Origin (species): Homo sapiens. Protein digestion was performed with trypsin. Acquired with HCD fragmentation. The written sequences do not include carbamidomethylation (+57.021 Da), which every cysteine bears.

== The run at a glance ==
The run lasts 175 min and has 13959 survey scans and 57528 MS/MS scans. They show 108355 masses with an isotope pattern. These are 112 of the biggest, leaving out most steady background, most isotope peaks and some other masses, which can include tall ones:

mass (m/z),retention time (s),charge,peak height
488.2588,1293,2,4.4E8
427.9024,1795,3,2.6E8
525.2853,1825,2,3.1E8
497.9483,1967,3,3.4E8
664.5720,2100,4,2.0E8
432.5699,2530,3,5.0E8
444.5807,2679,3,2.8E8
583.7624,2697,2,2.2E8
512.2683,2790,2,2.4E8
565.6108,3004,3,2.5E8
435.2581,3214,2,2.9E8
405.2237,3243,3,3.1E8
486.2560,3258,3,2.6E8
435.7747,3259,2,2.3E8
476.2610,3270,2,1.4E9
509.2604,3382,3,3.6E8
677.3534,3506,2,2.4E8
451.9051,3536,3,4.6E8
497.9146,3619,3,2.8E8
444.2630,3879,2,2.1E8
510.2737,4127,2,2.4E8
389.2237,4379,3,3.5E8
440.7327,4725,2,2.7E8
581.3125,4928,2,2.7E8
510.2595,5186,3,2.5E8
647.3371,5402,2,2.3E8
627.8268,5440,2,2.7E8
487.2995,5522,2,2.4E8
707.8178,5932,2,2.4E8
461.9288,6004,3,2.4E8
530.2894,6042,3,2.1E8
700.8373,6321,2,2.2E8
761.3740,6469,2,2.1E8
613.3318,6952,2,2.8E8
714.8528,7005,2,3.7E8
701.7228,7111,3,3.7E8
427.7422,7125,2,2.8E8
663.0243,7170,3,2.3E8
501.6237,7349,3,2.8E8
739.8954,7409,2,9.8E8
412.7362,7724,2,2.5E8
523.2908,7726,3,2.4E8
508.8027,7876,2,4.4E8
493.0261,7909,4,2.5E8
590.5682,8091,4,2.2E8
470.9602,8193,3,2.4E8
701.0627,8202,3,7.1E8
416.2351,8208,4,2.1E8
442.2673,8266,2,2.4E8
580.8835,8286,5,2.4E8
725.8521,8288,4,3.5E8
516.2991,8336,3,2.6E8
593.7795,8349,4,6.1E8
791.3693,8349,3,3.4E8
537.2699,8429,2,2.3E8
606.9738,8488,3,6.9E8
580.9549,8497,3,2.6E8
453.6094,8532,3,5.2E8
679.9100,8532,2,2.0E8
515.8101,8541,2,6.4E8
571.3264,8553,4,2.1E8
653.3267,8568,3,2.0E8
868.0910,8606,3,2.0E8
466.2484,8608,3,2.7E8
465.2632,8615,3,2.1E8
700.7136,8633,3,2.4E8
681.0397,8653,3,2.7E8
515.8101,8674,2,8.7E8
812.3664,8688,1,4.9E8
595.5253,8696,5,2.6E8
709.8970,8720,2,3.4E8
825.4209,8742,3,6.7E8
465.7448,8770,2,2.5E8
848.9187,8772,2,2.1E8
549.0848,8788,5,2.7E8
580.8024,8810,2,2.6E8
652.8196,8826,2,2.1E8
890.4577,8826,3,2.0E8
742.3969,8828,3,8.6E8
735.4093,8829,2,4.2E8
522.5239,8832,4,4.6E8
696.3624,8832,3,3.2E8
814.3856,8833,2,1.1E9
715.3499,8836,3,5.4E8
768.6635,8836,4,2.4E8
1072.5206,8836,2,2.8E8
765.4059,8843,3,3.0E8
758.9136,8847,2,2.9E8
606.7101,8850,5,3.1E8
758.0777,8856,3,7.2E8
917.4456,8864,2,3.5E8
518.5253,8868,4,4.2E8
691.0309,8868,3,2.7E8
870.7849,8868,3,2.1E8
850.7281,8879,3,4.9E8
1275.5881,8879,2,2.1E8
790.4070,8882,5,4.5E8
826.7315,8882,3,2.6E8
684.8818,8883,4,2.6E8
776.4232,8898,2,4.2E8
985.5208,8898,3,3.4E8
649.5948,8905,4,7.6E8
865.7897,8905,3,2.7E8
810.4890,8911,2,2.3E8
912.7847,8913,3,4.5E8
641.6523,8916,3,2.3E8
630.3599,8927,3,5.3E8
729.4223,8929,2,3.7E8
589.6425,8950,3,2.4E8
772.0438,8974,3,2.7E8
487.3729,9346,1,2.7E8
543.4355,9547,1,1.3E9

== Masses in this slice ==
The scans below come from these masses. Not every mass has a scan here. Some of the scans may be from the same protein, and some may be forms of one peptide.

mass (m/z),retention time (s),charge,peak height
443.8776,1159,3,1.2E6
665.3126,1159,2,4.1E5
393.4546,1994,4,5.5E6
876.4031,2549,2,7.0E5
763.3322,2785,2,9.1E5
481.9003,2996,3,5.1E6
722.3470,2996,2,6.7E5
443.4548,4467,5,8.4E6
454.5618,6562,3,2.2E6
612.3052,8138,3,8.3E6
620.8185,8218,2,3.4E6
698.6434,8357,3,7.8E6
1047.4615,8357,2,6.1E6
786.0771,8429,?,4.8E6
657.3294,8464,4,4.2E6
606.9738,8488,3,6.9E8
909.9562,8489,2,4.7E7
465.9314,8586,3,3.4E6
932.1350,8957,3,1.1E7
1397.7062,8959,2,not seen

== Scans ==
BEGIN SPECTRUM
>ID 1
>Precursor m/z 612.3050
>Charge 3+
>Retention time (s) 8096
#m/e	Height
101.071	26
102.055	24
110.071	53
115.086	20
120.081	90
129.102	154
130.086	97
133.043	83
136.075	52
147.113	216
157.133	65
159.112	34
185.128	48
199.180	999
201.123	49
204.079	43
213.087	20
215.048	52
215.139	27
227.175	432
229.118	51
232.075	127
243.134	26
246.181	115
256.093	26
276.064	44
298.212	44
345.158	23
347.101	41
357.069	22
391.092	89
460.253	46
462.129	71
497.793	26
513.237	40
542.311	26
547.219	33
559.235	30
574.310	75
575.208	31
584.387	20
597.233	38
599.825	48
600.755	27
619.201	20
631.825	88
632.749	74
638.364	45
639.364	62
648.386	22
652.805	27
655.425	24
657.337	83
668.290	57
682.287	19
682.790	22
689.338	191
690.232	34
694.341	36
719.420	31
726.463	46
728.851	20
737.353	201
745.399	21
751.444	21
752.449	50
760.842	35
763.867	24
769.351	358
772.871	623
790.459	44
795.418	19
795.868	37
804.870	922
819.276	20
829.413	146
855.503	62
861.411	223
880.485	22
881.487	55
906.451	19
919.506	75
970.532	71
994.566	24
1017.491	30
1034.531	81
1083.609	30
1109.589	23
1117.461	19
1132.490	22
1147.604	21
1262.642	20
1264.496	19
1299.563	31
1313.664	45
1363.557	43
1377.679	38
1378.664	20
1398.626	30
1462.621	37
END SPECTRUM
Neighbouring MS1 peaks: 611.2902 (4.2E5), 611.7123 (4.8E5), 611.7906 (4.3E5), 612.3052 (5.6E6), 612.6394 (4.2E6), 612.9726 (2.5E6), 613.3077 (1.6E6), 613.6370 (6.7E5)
Hits: {"ILACDDLDEAARM[Oxidation]VVK": "99%"}
From: Succinate--CoA ligase [ADP-forming] subunit beta, mitochondrial (SUCLA2, Q9P2R7)
Identified fragments: 102.055 is imm E; 129.102 is y1-18; 130.086 is y1-17; 133.043 is imm C(cam); 147.113 is y1; 157.133 is internal LA-28; 185.128 is internal LA; 199.180 is a2; 201.123 is internal DL-28; 204.079 is internal AC-28; 227.175 is b2; 229.118 is internal DL; 232.075 is internal AC; 246.181 is y2; 276.064 is internal CD; 298.212 is b3; 345.158 is internal LAC; 347.101 is internal ACD; 391.092 is internal CDD; 460.253 is y8^2+; 462.129 is internal ACDD; 513.237 is y13^3+; 542.311 is y10-64^2+; 574.310 is y10^2+; 584.387 is y5-64; 599.825 is y11-64^2+; 631.825 is y11^2+; 648.386 is y5; 655.425 is y6-64; 657.337 is y12-64^2+; 689.338 is y12^2+; 719.420 is y6; 726.463 is y7-64; 737.353 is y13-64^2+; 760.842 is y13-17^2+; 769.351 is y13^2+; 772.871 is y14-64^2+; 790.459 is y7; 795.868 is y14-18^2+; 804.870 is y14^2+; 829.413 is y15-64^2+; 855.503 is y8-64; 861.411 is y15^2+; 919.506 is y8; 970.532 is y9-64; 1034.531 is y9; 1083.609 is y10-64; 1147.604 is y10; 1262.642 is y11; 1313.664 is y12-64; 1377.679 is y12

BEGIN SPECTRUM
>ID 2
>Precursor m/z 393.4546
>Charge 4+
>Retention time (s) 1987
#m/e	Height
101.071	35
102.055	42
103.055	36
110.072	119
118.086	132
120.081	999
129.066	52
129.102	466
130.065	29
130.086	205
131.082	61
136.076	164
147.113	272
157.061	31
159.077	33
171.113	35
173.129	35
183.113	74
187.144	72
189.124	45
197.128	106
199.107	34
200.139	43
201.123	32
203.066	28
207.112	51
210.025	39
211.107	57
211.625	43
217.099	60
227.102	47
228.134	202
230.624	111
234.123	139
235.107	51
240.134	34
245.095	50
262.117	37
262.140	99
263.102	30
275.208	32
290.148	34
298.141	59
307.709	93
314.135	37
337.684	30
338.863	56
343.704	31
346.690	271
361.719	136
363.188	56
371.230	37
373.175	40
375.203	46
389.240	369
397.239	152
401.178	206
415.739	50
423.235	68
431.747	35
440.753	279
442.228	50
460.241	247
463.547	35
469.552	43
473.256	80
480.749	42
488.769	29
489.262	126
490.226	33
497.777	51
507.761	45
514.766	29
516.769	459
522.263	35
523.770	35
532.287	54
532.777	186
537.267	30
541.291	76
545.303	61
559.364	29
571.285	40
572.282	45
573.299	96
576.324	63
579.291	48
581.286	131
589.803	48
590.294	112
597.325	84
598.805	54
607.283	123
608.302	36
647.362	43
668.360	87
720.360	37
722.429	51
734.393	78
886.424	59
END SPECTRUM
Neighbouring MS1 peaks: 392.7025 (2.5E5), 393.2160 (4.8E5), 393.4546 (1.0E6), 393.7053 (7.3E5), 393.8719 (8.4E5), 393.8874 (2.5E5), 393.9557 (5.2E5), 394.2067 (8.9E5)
Hits: {"INFDSNSAYRQKK": "99%"}
From: Succinate--CoA ligase [ADP-forming] subunit beta, mitochondrial (SUCLA2, Q9P2R7)
Identified fragments: 101.071 is imm Q; 120.081 is imm F; 129.102 is y1-18; 130.086 is y1-17; 136.076 is imm Y; 147.113 is y1; 200.139 is a2; 211.107 is b2-17; 228.134 is b2; 275.208 is y2; 361.719 is y5^2+; 375.203 is b3; 397.239 is y6^2+; 431.747 is y7-18^2+; 440.753 is y7^2+; 488.769 is y8-18^2+; 489.262 is y8-17^2+; 490.226 is b4; 497.777 is y8^2+; 532.287 is y9-18^2+; 532.777 is y9-17^2+; 541.291 is y9^2+; 559.364 is y4; 576.324 is internal YRQK; 589.803 is y10-18^2+; 590.294 is y10-17^2+; 598.805 is y10^2+; 720.360 is y12-18^2+; 722.429 is y5

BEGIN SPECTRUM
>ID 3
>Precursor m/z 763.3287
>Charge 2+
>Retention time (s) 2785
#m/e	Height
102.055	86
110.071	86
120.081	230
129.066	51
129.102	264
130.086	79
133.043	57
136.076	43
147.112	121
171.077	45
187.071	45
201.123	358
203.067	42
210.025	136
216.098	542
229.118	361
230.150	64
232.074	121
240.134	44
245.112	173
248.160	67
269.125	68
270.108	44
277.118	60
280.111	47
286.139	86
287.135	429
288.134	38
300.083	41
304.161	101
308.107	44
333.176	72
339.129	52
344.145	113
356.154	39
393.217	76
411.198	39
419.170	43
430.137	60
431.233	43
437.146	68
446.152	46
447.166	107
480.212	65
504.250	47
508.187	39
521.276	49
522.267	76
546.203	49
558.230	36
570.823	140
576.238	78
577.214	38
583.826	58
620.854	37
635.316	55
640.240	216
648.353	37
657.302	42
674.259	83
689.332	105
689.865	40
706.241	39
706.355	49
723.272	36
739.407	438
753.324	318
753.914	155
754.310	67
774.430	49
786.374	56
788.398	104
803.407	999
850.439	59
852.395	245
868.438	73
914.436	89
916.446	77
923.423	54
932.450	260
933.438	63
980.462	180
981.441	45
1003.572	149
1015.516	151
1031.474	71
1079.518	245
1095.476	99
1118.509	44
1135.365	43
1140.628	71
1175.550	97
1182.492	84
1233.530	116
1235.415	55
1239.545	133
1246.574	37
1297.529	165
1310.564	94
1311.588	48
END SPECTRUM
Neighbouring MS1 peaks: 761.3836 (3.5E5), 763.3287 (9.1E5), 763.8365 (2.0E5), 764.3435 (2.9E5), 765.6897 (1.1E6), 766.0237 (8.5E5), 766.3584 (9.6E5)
Hits: {"VEDSDGAVLCM[Oxidation]DAK": "99%"}
From: Succinate--CoA ligase [ADP-forming] subunit beta, mitochondrial (SUCLA2, Q9P2R7)
Identified fragments: 102.055 is imm E; 129.102 is y1-18; 130.086 is y1-17; 133.043 is imm C(cam); 147.112 is y1; 201.123 is a2; 229.118 is b2; 333.176 is y3; 344.145 is b3; 480.212 is y4; 546.203 is b5; 576.238 is y5-64; 640.240 is y5; 674.259 is b7; 753.324 is y6; 754.310 is p-18^2+; 788.398 is y7-64; 852.395 is y7; 923.423 is y8; 980.462 is y9; 1031.474 is y10-64; 1095.476 is y10; 1118.509 is y11-64; 1182.492 is y11; 1233.530 is y12-64; 1297.529 is y12

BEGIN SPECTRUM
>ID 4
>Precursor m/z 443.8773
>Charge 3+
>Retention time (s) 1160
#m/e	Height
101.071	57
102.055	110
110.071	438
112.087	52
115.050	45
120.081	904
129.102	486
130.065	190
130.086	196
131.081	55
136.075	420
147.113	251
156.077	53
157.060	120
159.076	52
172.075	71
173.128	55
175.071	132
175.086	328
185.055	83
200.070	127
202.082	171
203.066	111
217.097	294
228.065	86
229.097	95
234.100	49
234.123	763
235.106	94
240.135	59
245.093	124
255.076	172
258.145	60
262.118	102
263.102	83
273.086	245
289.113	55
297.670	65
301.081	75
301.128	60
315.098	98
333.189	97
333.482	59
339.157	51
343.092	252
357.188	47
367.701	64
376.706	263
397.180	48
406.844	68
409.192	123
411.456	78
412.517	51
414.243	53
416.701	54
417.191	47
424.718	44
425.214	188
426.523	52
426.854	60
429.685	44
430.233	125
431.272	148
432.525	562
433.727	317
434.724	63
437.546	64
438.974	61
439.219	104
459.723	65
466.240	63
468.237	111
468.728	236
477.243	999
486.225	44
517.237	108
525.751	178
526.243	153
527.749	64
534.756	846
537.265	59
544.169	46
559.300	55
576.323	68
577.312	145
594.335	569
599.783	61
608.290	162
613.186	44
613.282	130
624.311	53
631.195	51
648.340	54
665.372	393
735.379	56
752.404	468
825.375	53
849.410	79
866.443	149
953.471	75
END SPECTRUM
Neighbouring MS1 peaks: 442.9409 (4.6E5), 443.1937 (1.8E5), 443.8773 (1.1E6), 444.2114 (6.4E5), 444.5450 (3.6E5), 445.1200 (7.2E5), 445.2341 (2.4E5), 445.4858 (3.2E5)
Hits: {"NFDSNSAYRQK": "99%"}
From: Succinate--CoA ligase [ADP-forming] subunit beta, mitochondrial (SUCLA2, Q9P2R7)
Identified fragments: 101.071 is imm Q; 112.087 is imm R-17; 120.081 is imm F; 129.102 is y1-18; 130.086 is y1-17; 131.081 is internal SA-28; 136.075 is imm Y; 147.113 is y1; 159.076 is internal SA; 175.071 is internal DS-28; 185.055 is internal DS-18; 202.082 is internal SN; 203.066 is internal DS; 234.123 is a2; 235.106 is internal AY; 245.093 is b2-17; 258.145 is y2-17; 262.118 is b2; 263.102 is internal FD; 289.113 is internal SNS; 297.670 is y4^2+; 333.189 is y5^2+; 367.701 is y6-18^2+; 376.706 is y6^2+; 414.243 is y3-17; 424.718 is y7-18^2+; 425.214 is y7-17^2+; 431.272 is y3; 433.727 is y7^2+; 468.237 is y8-18^2+; 468.728 is y8-17^2+; 477.243 is y8^2+; 525.751 is y9-18^2+; 526.243 is y9-17^2+; 534.756 is y9^2+; 576.323 is y4-18; 577.312 is y4-17; 594.335 is y4; 599.783 is y10-17^2+; 608.290 is y10^2+; 648.340 is y5-17; 665.372 is y5; 735.379 is y6-17; 752.404 is y6; 866.443 is y7; 953.471 is y8

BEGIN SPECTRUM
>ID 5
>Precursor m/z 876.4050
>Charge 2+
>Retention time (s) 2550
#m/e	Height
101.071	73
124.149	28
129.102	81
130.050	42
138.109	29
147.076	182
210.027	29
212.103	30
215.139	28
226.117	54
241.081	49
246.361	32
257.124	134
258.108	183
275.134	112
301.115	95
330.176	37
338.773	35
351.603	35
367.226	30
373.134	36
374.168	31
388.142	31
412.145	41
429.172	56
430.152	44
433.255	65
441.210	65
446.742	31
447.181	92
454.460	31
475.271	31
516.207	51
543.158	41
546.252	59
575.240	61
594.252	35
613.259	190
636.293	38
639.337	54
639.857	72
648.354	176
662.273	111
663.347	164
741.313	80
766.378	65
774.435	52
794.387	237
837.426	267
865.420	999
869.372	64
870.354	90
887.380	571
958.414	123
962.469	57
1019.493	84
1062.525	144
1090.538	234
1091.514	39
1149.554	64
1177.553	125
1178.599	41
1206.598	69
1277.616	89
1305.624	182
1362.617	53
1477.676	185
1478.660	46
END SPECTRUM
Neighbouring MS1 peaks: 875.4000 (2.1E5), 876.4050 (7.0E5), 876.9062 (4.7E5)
Hits: {"IYRTEMAPGASQGDQQ": "99%"}
From: CKLF-like MARVEL transmembrane domain-containing protein 5 (CMTM5, Q96DZ9)
Identified fragments: 101.071 is imm Q; 130.050 is y1-17; 147.076 is y1; 226.117 is internal APG; 257.124 is y2-18; 258.108 is y2-17; 275.134 is y2; 301.115 is internal QGD; 373.134 is y3-17; 388.142 is internal SQGD; 429.172 is y4-18; 430.152 is y4-17; 433.255 is b3; 441.210 is internal PGASQ; 447.181 is y4; 575.240 is y5; 662.273 is y6; 663.347 is b5; 794.387 is b6; 837.426 is a7; 865.420 is b7; 869.372 is y9-18; 870.354 is y9-17; 887.380 is y9; 958.414 is y10; 962.469 is b8; 1019.493 is b9; 1090.538 is b10; 1177.553 is b11; 1305.624 is b12; 1477.676 is b14

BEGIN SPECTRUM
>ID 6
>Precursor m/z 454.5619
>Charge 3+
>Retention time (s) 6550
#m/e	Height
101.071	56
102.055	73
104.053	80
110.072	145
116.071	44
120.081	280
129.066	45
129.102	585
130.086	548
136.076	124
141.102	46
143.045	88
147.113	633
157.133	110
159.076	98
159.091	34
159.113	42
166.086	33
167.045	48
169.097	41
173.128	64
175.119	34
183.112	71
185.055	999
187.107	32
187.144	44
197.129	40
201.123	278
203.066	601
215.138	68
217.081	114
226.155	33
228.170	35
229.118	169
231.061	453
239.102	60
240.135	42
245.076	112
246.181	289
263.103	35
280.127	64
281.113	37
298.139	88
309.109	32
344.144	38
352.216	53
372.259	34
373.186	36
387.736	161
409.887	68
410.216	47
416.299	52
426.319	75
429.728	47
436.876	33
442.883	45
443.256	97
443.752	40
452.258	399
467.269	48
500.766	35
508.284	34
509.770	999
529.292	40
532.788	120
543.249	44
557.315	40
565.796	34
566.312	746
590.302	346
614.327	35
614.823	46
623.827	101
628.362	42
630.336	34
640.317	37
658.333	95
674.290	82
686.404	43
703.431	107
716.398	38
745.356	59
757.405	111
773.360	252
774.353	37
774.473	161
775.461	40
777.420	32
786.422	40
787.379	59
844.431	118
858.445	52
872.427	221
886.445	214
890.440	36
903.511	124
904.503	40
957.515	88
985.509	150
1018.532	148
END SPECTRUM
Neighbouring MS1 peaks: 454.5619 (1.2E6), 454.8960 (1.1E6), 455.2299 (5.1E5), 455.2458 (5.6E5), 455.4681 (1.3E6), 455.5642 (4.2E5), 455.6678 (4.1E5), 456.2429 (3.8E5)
Hits: {"DDLDEAARMVVK": "99%"}
From: Succinate--CoA ligase [ADP-forming] subunit beta, mitochondrial (SUCLA2, Q9P2R7)
Identified fragments: 102.055 is imm E; 104.053 is imm M; 129.102 is y1-18; 130.086 is y1-17; 147.113 is y1; 173.128 is y3^2+; 201.123 is internal DL-28; 203.066 is a2; 217.081 is internal DE-28; 228.170 is y2-18; 229.118 is internal DL; 231.061 is b2; 245.076 is internal DE; 246.181 is y2; 344.144 is b3; 352.216 is y6^2+; 387.736 is y7^2+; 443.256 is y8-18^2+; 452.258 is y8^2+; 500.766 is y9-18^2+; 509.770 is y9^2+; 566.312 is y10^2+; 614.823 is y11-18^2+; 623.827 is y11^2+; 686.404 is y6-17; 703.431 is y6; 903.511 is y8; 1018.532 is y9

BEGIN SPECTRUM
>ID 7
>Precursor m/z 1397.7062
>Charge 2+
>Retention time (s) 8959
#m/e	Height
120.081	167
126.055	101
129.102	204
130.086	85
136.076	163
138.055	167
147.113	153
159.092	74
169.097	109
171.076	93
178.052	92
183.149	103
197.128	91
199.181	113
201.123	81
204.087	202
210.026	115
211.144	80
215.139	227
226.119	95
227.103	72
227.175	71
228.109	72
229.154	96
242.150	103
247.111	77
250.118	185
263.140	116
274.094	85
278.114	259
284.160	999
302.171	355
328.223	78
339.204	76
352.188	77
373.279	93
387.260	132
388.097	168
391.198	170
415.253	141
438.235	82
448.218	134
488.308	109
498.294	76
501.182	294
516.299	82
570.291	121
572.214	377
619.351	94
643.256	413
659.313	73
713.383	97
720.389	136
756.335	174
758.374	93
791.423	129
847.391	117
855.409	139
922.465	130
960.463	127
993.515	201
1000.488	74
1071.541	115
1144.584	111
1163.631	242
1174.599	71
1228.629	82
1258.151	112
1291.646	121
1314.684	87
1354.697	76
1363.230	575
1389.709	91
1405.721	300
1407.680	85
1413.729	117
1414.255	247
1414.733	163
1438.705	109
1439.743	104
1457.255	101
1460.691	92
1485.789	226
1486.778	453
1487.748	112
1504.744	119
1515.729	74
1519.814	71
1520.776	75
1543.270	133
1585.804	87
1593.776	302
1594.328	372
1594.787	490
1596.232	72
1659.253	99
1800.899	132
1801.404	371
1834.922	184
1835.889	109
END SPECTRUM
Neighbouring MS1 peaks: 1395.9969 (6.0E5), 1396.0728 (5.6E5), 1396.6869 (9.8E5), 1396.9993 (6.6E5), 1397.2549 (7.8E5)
Hits: {"NYIGLDGNIGCLVNGAGLAMATMDIIK": "90%"}
From: Succinate--CoA ligase [ADP-forming] subunit beta, mitochondrial (SUCLA2, Q9P2R7)
Identified fragments: 129.102 is y1-18; 130.086 is y1-17; 136.076 is imm Y; 147.113 is y1; 242.150 is internal AGL; 250.118 is a2; 278.114 is b2; 373.279 is y3; 391.198 is b3; 448.218 is b4; 488.308 is y4; 619.351 is y5; 659.313 is b6-17; 720.389 is y6; 791.423 is y7; 847.391 is b8; 922.465 is y8; 960.463 is b9; 993.515 is y9; 1000.488 is b10-17; 1163.631 is y11; 1389.709 is b13; 1405.721 is y14; 1486.778 is y15-18; 1487.748 is y15-17; 1834.922 is y18

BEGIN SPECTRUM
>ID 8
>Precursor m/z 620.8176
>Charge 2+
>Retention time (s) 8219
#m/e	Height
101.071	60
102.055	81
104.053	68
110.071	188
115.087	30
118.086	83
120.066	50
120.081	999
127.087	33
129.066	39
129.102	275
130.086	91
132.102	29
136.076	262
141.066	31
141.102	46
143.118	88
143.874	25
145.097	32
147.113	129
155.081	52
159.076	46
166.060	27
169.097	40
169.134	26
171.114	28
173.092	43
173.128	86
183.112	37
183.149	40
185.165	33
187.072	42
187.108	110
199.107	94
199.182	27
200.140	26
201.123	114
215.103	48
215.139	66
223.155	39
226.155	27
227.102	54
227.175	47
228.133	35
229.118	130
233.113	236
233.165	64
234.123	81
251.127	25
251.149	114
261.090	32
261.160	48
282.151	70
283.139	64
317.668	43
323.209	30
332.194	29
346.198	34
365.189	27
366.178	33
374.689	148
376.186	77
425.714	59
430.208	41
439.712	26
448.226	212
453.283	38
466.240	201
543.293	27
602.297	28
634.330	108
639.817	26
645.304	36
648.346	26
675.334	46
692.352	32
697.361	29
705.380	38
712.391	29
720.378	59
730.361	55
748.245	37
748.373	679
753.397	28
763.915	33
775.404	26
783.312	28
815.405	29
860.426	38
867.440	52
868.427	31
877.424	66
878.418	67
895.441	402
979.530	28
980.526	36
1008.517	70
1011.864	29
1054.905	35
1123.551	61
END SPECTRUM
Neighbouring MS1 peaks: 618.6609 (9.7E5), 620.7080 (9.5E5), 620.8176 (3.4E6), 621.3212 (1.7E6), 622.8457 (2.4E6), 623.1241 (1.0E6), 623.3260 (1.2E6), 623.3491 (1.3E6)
Hits: {"LHGGTPANFLDV": "99%"}
From: Succinate--CoA ligase [ADP-forming] subunit beta, mitochondrial (SUCLA2, Q9P2R7)
Identified fragments: 110.071 is imm H; 118.086 is y1; 120.081 is imm F; 141.066 is internal GT-18; 141.102 is internal PA-28; 159.076 is internal GT; 169.097 is internal PA; 171.114 is internal TP-28; 199.107 is internal TP; 201.123 is internal LD-28; 215.103 is y2-18; 223.155 is a2; 229.118 is internal LD; 233.113 is y2; 233.165 is internal FL-28; 251.149 is b2; 261.160 is internal FL; 282.151 is b6^2+; 283.139 is internal PAN; 317.668 is b7^2+; 346.198 is y3; 365.189 is b4; 366.178 is b8-17^2+; 374.689 is b8^2+; 376.186 is internal FLD; 430.208 is internal PANF; 439.712 is b9-17^2+; 448.226 is b9^2+; 466.240 is b5; 543.293 is internal PANFL; 634.330 is b7; 720.378 is a8; 730.361 is b8-18; 748.373 is b8; 775.404 is y7; 867.440 is a9; 877.424 is b9-18; 878.418 is b9-17; 895.441 is b9; 980.526 is a10; 1008.517 is b10; 1123.551 is b11

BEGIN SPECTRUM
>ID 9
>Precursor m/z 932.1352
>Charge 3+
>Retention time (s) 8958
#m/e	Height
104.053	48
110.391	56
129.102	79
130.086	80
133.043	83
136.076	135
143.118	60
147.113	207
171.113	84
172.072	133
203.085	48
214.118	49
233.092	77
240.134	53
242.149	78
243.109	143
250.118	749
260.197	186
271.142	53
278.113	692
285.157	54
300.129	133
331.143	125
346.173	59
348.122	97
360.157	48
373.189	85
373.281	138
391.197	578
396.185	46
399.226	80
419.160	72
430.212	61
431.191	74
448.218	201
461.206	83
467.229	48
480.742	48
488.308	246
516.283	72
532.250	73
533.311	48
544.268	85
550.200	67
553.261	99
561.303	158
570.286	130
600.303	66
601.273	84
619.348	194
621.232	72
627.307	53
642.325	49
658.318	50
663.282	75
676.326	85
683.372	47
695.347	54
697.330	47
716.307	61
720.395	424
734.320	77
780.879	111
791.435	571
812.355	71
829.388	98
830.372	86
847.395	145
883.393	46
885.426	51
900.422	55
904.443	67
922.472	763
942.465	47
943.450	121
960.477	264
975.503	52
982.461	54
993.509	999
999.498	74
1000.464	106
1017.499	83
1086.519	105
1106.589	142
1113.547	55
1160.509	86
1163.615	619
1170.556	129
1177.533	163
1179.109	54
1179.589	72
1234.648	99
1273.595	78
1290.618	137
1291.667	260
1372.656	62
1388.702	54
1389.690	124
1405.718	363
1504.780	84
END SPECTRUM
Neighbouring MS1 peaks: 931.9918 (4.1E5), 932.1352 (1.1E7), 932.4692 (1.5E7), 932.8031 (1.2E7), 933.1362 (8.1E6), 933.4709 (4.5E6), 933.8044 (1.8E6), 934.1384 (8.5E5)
The same neutral mass as scan 7, at another charge and at about the same time. Recurring here: scan 7's y4, y5, y6, y7, y8, y9, y11 and y14.
Hits: {"NYIGLDGNIGCLVNGAGLAMATMDIIK": "99%"}
From: Succinate--CoA ligase [ADP-forming] subunit beta, mitochondrial (SUCLA2, Q9P2R7)
Identified fragments: 104.053 is imm M; 129.102 is y1-18; 130.086 is y1-17; 133.043 is imm C(cam); 136.076 is imm Y; 143.118 is internal IG-28; 147.113 is y1; 171.113 is internal IG; 172.072 is internal GN; 203.085 is internal AM; 214.118 is internal VN; 242.149 is internal AGL; 243.109 is internal NGA; 250.118 is a2; 260.197 is y2; 271.142 is internal VNG; 278.113 is b2; 285.157 is internal GNI; 300.129 is internal NGAG; 331.143 is internal IGC; 348.122 is internal TMD; 360.157 is internal MDI; 373.189 is b3-18; 373.281 is y3; 391.197 is b3; 399.226 is internal IGLD; 419.160 is internal ATMD; 430.212 is b4-18; 431.191 is b4-17; 448.218 is b4; 461.206 is internal TMDI; 488.308 is y4; 533.311 is a5; 561.303 is b5; 619.348 is y5; 658.318 is b6-18; 676.326 is b6; 720.395 is y6; 791.435 is y7; 829.388 is b8-18; 830.372 is b8-17; 847.395 is b8; 922.472 is y8; 942.465 is b9-18; 943.450 is b9-17; 960.477 is b9; 975.503 is y9-18; 993.509 is y9; 999.498 is b10-18; 1000.464 is b10-17; 1017.499 is b10; 1106.589 is y10; 1160.509 is b11-17; 1163.615 is y11; 1177.533 is b11; 1234.648 is y12; 1273.595 is b12-17; 1290.618 is b12; 1291.667 is y13; 1372.656 is b13-17; 1388.702 is y14-17; 1389.690 is b13; 1405.718 is y14; 1504.780 is y15

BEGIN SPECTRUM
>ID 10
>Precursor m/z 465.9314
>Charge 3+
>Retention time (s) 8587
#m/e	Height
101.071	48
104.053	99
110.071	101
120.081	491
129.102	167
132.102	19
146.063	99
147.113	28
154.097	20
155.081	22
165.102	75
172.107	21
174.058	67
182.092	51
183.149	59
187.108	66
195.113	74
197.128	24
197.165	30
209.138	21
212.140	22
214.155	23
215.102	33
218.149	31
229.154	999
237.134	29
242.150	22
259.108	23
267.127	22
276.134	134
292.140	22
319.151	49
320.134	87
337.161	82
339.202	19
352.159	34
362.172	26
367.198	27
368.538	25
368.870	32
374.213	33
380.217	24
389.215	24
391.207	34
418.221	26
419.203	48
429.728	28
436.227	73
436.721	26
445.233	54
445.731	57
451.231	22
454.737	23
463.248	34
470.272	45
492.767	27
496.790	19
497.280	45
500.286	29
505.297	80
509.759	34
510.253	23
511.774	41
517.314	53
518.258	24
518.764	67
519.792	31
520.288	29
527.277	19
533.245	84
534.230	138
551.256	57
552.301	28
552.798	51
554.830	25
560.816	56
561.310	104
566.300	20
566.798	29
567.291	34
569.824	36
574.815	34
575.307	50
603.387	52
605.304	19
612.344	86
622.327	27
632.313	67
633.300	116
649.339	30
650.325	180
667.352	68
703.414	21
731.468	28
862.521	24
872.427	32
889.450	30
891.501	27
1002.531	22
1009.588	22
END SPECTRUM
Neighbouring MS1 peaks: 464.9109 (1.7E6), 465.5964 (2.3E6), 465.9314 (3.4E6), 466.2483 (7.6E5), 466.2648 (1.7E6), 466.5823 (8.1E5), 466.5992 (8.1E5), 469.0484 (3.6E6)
Hits: {"QAHVDVKFQLPI selected as M+1": "99%"}
From: Succinate--CoA ligase [ADP-forming] subunit beta, mitochondrial (SUCLA2, Q9P2R7)
Identified fragments: 101.071 is a1; 110.071 is imm H; 120.081 is imm F; 132.102 is y1; 172.107 is a2; 182.092 is b2-18; 187.108 is internal VD-28; 209.138 is internal HV-28; 214.155 is internal QL-28; 215.102 is internal VD; 229.154 is y2; 237.134 is internal HV; 242.150 is internal QL; 267.127 is b5-18^2+; 276.134 is b5^2+; 319.151 is b3-18; 320.134 is b3-17; 337.161 is b3; 339.202 is internal QLP; 352.159 is internal HVD; 389.215 is internal FQL; 418.221 is b4-18; 419.203 is b4-17; 436.227 is b4; 451.231 is internal HVDV; 454.737 is b8-17^2+; 463.248 is b8^2+; 517.314 is internal KFQL; 518.764 is b9-17^2+; 527.277 is b9^2+; 533.245 is b5-18; 534.230 is b5-17; 551.256 is b5; 574.815 is b10-18^2+; 575.307 is b10-17^2+; 622.327 is a6; 632.313 is b6-18; 633.300 is b6-17; 650.325 is b6

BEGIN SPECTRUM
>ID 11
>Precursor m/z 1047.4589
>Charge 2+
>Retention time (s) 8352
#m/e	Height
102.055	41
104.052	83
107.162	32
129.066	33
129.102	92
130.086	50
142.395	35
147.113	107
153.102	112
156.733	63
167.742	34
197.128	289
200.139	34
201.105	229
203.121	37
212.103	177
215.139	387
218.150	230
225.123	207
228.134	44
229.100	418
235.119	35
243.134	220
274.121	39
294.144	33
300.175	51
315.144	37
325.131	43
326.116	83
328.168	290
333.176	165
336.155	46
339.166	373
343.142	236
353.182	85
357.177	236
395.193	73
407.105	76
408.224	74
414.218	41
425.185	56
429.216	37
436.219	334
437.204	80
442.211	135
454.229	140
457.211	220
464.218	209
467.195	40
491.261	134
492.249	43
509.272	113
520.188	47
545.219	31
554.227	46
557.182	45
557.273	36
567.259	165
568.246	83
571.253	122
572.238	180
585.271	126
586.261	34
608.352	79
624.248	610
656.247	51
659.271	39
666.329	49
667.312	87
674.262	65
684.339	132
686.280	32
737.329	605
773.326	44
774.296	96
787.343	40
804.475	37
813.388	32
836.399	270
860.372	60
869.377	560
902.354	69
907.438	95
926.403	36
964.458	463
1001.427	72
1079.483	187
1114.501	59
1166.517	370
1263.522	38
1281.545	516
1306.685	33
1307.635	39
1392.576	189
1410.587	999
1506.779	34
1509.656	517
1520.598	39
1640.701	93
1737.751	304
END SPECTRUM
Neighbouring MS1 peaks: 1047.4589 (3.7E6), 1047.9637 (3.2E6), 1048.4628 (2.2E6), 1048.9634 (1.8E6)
Hits: {"EINPMVEDSDGAVLCMDAK": "99%"}
From: Succinate--CoA ligase [ADP-forming] subunit beta, mitochondrial (SUCLA2, Q9P2R7)
Identified fragments: 102.055 is a1; 104.052 is imm M; 129.066 is internal GA; 129.102 is y1-18; 130.086 is y1-17; 147.113 is y1; 200.139 is y2-18; 201.105 is internal PM-28; 212.103 is internal NP; 215.139 is a2; 218.150 is y2; 225.123 is b2-18; 228.134 is internal IN; 229.100 is internal PM; 243.134 is b2; 274.121 is internal LC; 328.168 is internal PMV; 333.176 is y3; 339.166 is b3-18; 343.142 is internal NPM; 357.177 is b3; 407.105 is internal CMD; 436.219 is b4-18; 437.204 is b4-17; 442.211 is internal NPMV; 454.229 is b4; 457.211 is internal PMVE; 464.218 is y4; 520.188 is internal LCMD; 557.273 is a5; 567.259 is b5-18; 568.246 is b5-17; 572.238 is internal PMVED; 585.271 is b5; 624.248 is y5; 659.271 is internal PMVEDS; 666.329 is b6-18; 667.312 is b6-17; 684.339 is b6; 737.329 is y6; 813.388 is b7; 836.399 is y7; 860.372 is y16-18^2+; 869.377 is y16^2+; 907.438 is y8; 926.403 is y17^2+; 964.458 is y9; 1079.483 is y10; 1166.517 is y11; 1281.545 is y12; 1392.576 is y13-18; 1410.587 is y13; 1509.656 is y14; 1640.701 is y15; 1737.751 is y16

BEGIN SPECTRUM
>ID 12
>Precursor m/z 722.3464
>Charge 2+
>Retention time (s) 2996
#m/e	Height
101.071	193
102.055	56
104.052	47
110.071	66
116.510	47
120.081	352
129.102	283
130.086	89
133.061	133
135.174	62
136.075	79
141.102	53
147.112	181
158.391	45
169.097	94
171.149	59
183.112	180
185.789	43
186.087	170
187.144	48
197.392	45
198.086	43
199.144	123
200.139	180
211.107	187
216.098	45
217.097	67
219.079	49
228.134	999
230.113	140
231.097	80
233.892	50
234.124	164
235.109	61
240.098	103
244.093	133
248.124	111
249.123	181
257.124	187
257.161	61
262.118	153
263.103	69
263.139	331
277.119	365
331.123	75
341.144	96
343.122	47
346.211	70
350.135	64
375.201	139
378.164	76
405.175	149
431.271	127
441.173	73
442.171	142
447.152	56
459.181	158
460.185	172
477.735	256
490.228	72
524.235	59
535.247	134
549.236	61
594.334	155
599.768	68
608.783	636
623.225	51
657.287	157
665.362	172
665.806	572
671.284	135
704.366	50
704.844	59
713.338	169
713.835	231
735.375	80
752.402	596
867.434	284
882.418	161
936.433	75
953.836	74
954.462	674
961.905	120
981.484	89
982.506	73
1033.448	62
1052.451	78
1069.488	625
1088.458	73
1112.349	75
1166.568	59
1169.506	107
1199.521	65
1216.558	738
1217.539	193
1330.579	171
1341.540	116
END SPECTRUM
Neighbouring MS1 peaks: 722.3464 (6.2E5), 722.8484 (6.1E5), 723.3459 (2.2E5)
Against scan 4, this peptide measures about 114.07 Da heavier. The peaks in common include scan 4's y1, y3, y4 and y6.
Hits: {"INFDSN[Deamidated]SAYRQK": "99%"}
From: Succinate--CoA ligase [ADP-forming] subunit beta, mitochondrial (SUCLA2, Q9P2R7)
Identified fragments: 101.071 is imm Q; 120.081 is imm F; 129.102 is y1-18; 130.086 is y1-17; 136.075 is imm Y; 147.112 is y1; 200.139 is a2; 211.107 is b2-17; 228.134 is b2; 234.124 is internal NF-28; 235.109 is internal AY; 257.161 is y2-18; 262.118 is internal NF; 263.103 is internal FD; 350.135 is internal FDS; 375.201 is b3; 431.271 is y3; 477.735 is y8^2+; 490.228 is b4; 535.247 is y9^2+; 594.334 is y4; 608.783 is y10^2+; 657.287 is y11-17^2+; 665.806 is y11^2+; 713.338 is p-18^2+; 713.835 is p-17^2+; 735.375 is y6-17; 752.402 is y6; 867.434 is y7; 954.462 is y8; 1052.451 is y9-17; 1069.488 is y9; 1199.521 is y10-17; 1216.558 is y10

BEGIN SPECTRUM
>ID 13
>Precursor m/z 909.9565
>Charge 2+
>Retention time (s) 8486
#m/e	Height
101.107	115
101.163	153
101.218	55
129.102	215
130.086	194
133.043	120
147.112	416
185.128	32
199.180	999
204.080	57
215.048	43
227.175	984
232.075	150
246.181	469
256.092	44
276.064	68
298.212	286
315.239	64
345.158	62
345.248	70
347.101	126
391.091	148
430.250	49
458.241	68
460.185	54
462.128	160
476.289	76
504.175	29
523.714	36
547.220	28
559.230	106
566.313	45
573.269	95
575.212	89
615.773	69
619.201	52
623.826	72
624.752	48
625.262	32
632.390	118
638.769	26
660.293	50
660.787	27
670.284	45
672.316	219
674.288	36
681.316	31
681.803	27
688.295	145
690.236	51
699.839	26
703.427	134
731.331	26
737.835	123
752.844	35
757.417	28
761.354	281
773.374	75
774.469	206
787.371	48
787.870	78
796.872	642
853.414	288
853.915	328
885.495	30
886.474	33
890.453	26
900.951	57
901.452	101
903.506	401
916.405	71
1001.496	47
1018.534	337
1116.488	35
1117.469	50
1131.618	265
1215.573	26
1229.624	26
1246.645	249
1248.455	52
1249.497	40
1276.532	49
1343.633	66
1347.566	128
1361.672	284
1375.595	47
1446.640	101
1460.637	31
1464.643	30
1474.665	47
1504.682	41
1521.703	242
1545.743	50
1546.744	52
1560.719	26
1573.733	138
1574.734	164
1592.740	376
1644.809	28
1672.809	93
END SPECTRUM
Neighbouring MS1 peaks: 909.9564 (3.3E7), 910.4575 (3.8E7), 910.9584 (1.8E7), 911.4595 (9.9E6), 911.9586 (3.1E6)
Against scan 1, this peptide measures about 15.99 Da lighter. Shared peaks include scan 1's b2, b3, y1 and y2. Moved by the same mass: scan 1's y5 to 632.390, y6 to 703.427, y7 to 774.469, y8 to 903.506, y9 to 1018.534.
Hits: {"ILACDDLDEAARMVVK": "99%"}
From: Succinate--CoA ligase [ADP-forming] subunit beta, mitochondrial (SUCLA2, Q9P2R7)
Identified fragments: 101.107 is imm K; 129.102 is y1-18; 130.086 is y1-17; 133.043 is imm C(cam); 147.112 is y1; 185.128 is internal LA; 199.180 is a2; 204.080 is internal AC-28; 227.175 is b2; 232.075 is internal AC; 246.181 is y2; 276.064 is internal CD; 298.212 is b3; 345.158 is internal LAC; 345.248 is y3; 347.101 is internal ACD; 391.091 is internal CDD; 430.250 is a4; 458.241 is b4; 460.185 is internal LACD; 462.128 is internal ACDD; 476.289 is y4; 504.175 is internal CDDL; 566.313 is y10^2+; 573.269 is b5; 623.826 is y11^2+; 632.390 is y5; 670.284 is b6-18; 672.316 is b12^2+; 688.295 is b6; 703.427 is y6; 737.835 is b13^2+; 752.844 is y13-17^2+; 761.354 is y13^2+; 774.469 is y7; 787.371 is b14^2+; 787.870 is y14-18^2+; 796.872 is y14^2+; 853.414 is y15^2+; 853.915 is y15^2+ isotope; 885.495 is y8-18; 886.474 is y8-17; 900.951 is p-18^2+; 901.452 is p-18^2+ isotope; 903.506 is y8; 916.405 is b8; 1018.534 is y9; 1116.488 is b10; 1131.618 is y10; 1229.624 is y11-17; 1246.645 is y11; 1343.633 is b12; 1361.672 is y12; 1474.665 is b13; 1504.682 is y13-17; 1521.703 is y13; 1545.743 is a14; 1546.744 is a14 isotope; 1573.733 is b14; 1574.734 is y14-18; 1592.740 is y14; 1644.809 is a15; 1672.809 is b15

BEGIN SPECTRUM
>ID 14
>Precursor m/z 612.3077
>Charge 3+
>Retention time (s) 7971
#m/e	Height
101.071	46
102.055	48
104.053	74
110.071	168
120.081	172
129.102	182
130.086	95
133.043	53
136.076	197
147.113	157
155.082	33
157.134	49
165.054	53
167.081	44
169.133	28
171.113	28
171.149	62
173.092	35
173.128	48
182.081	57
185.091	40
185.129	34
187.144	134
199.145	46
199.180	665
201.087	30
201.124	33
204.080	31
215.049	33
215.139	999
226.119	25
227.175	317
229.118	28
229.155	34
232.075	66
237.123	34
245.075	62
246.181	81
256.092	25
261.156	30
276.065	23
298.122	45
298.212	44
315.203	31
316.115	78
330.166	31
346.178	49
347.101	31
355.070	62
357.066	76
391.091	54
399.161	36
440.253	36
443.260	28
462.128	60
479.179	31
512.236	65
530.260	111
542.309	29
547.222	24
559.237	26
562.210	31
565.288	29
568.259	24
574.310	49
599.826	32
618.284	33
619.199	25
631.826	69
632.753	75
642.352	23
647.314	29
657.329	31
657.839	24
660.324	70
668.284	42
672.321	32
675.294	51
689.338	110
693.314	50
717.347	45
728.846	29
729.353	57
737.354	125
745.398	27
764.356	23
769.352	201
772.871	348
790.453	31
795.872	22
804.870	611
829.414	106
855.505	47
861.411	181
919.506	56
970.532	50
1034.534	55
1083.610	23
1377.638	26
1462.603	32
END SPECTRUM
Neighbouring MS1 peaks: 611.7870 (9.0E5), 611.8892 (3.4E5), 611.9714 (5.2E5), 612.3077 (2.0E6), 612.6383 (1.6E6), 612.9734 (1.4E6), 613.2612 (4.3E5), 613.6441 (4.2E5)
Same precursor as scan 1, but 2 min earlier. The peaks in common include that scan's y8, y9, y10^2+, y11^2+, y12^2+, y13^2+, y14^2+ and y15^2+.
Hits: {"ILACDDLDEAARM[Oxidation]VVK": "99%"}
From: Succinate--CoA ligase [ADP-forming] subunit beta, mitochondrial (SUCLA2, Q9P2R7)
Identified fragments: 102.055 is imm E; 104.053 is imm M; 129.102 is y1-18; 130.086 is y1-17; 133.043 is imm C(cam); 147.113 is y1; 173.128 is y3^2+; 199.180 is a2; 227.175 is b2; 229.155 is y2-17; 246.181 is y2; 298.212 is b3; 316.115 is internal DEA; 346.178 is internal M[Oxidation]VV; 347.101 is internal ACD; 391.091 is internal CDD; 462.128 is internal ACDD; 542.309 is y10-64^2+; 574.310 is y10^2+; 599.826 is y11-64^2+; 631.826 is y11^2+; 672.321 is b12^2+; 689.338 is y12^2+; 737.354 is y13-64^2+; 769.352 is y13^2+; 772.871 is y14-64^2+; 790.453 is y7; 795.872 is y14-18^2+; 804.870 is y14^2+; 829.414 is y15-64^2+; 855.505 is y8-64; 861.411 is y15^2+; 919.506 is y8; 970.532 is y9-64; 1034.534 is y9; 1083.610 is y10-64

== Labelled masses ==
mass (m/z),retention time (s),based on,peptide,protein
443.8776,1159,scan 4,NFDSNSAYRQK,SUCLA2
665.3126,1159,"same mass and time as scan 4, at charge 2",NFDSNSAYRQK,SUCLA2
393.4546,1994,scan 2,INFDSNSAYRQKK,SUCLA2
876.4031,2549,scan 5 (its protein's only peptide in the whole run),IYRTEMAPGASQGDQQ,CMTM5 (rests on one peptide)
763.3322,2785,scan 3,VEDSDGAVLCM[Oxidation]DAK,SUCLA2
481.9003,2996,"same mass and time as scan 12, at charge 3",INFDSN[Deamidated]SAYRQK,SUCLA2
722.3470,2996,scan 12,INFDSN[Deamidated]SAYRQK,SUCLA2
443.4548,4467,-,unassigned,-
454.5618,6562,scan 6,DDLDEAARMVVK,SUCLA2
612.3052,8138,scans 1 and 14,ILACDDLDEAARM[Oxidation]VVK,SUCLA2
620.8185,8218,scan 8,LHGGTPANFLDV,SUCLA2
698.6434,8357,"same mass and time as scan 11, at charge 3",EINPMVEDSDGAVLCMDAK,SUCLA2
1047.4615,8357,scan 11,EINPMVEDSDGAVLCMDAK,SUCLA2
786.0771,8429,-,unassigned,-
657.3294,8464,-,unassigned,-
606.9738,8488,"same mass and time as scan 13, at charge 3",ILACDDLDEAARMVVK,SUCLA2
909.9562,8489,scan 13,ILACDDLDEAARMVVK,SUCLA2
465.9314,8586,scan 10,QAHVDVKFQLPI selected as M+1,SUCLA2
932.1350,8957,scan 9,NYIGLDGNIGCLVNGAGLAMATMDIIK,SUCLA2
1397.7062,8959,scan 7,NYIGLDGNIGCLVNGAGLAMATMDIIK,SUCLA2

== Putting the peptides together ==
- Scans 1, 2, 3, 4, 6, 7, 8, 9, 10, 11, 12, 13 and 14: 10 peptides of Succinate--CoA ligase [ADP-forming] subunit beta, mitochondrial (SUCLA2, Q9P2R7). These scans cover residues 256-287, 310-348, 427-442 and 452-463 of its 463 residues.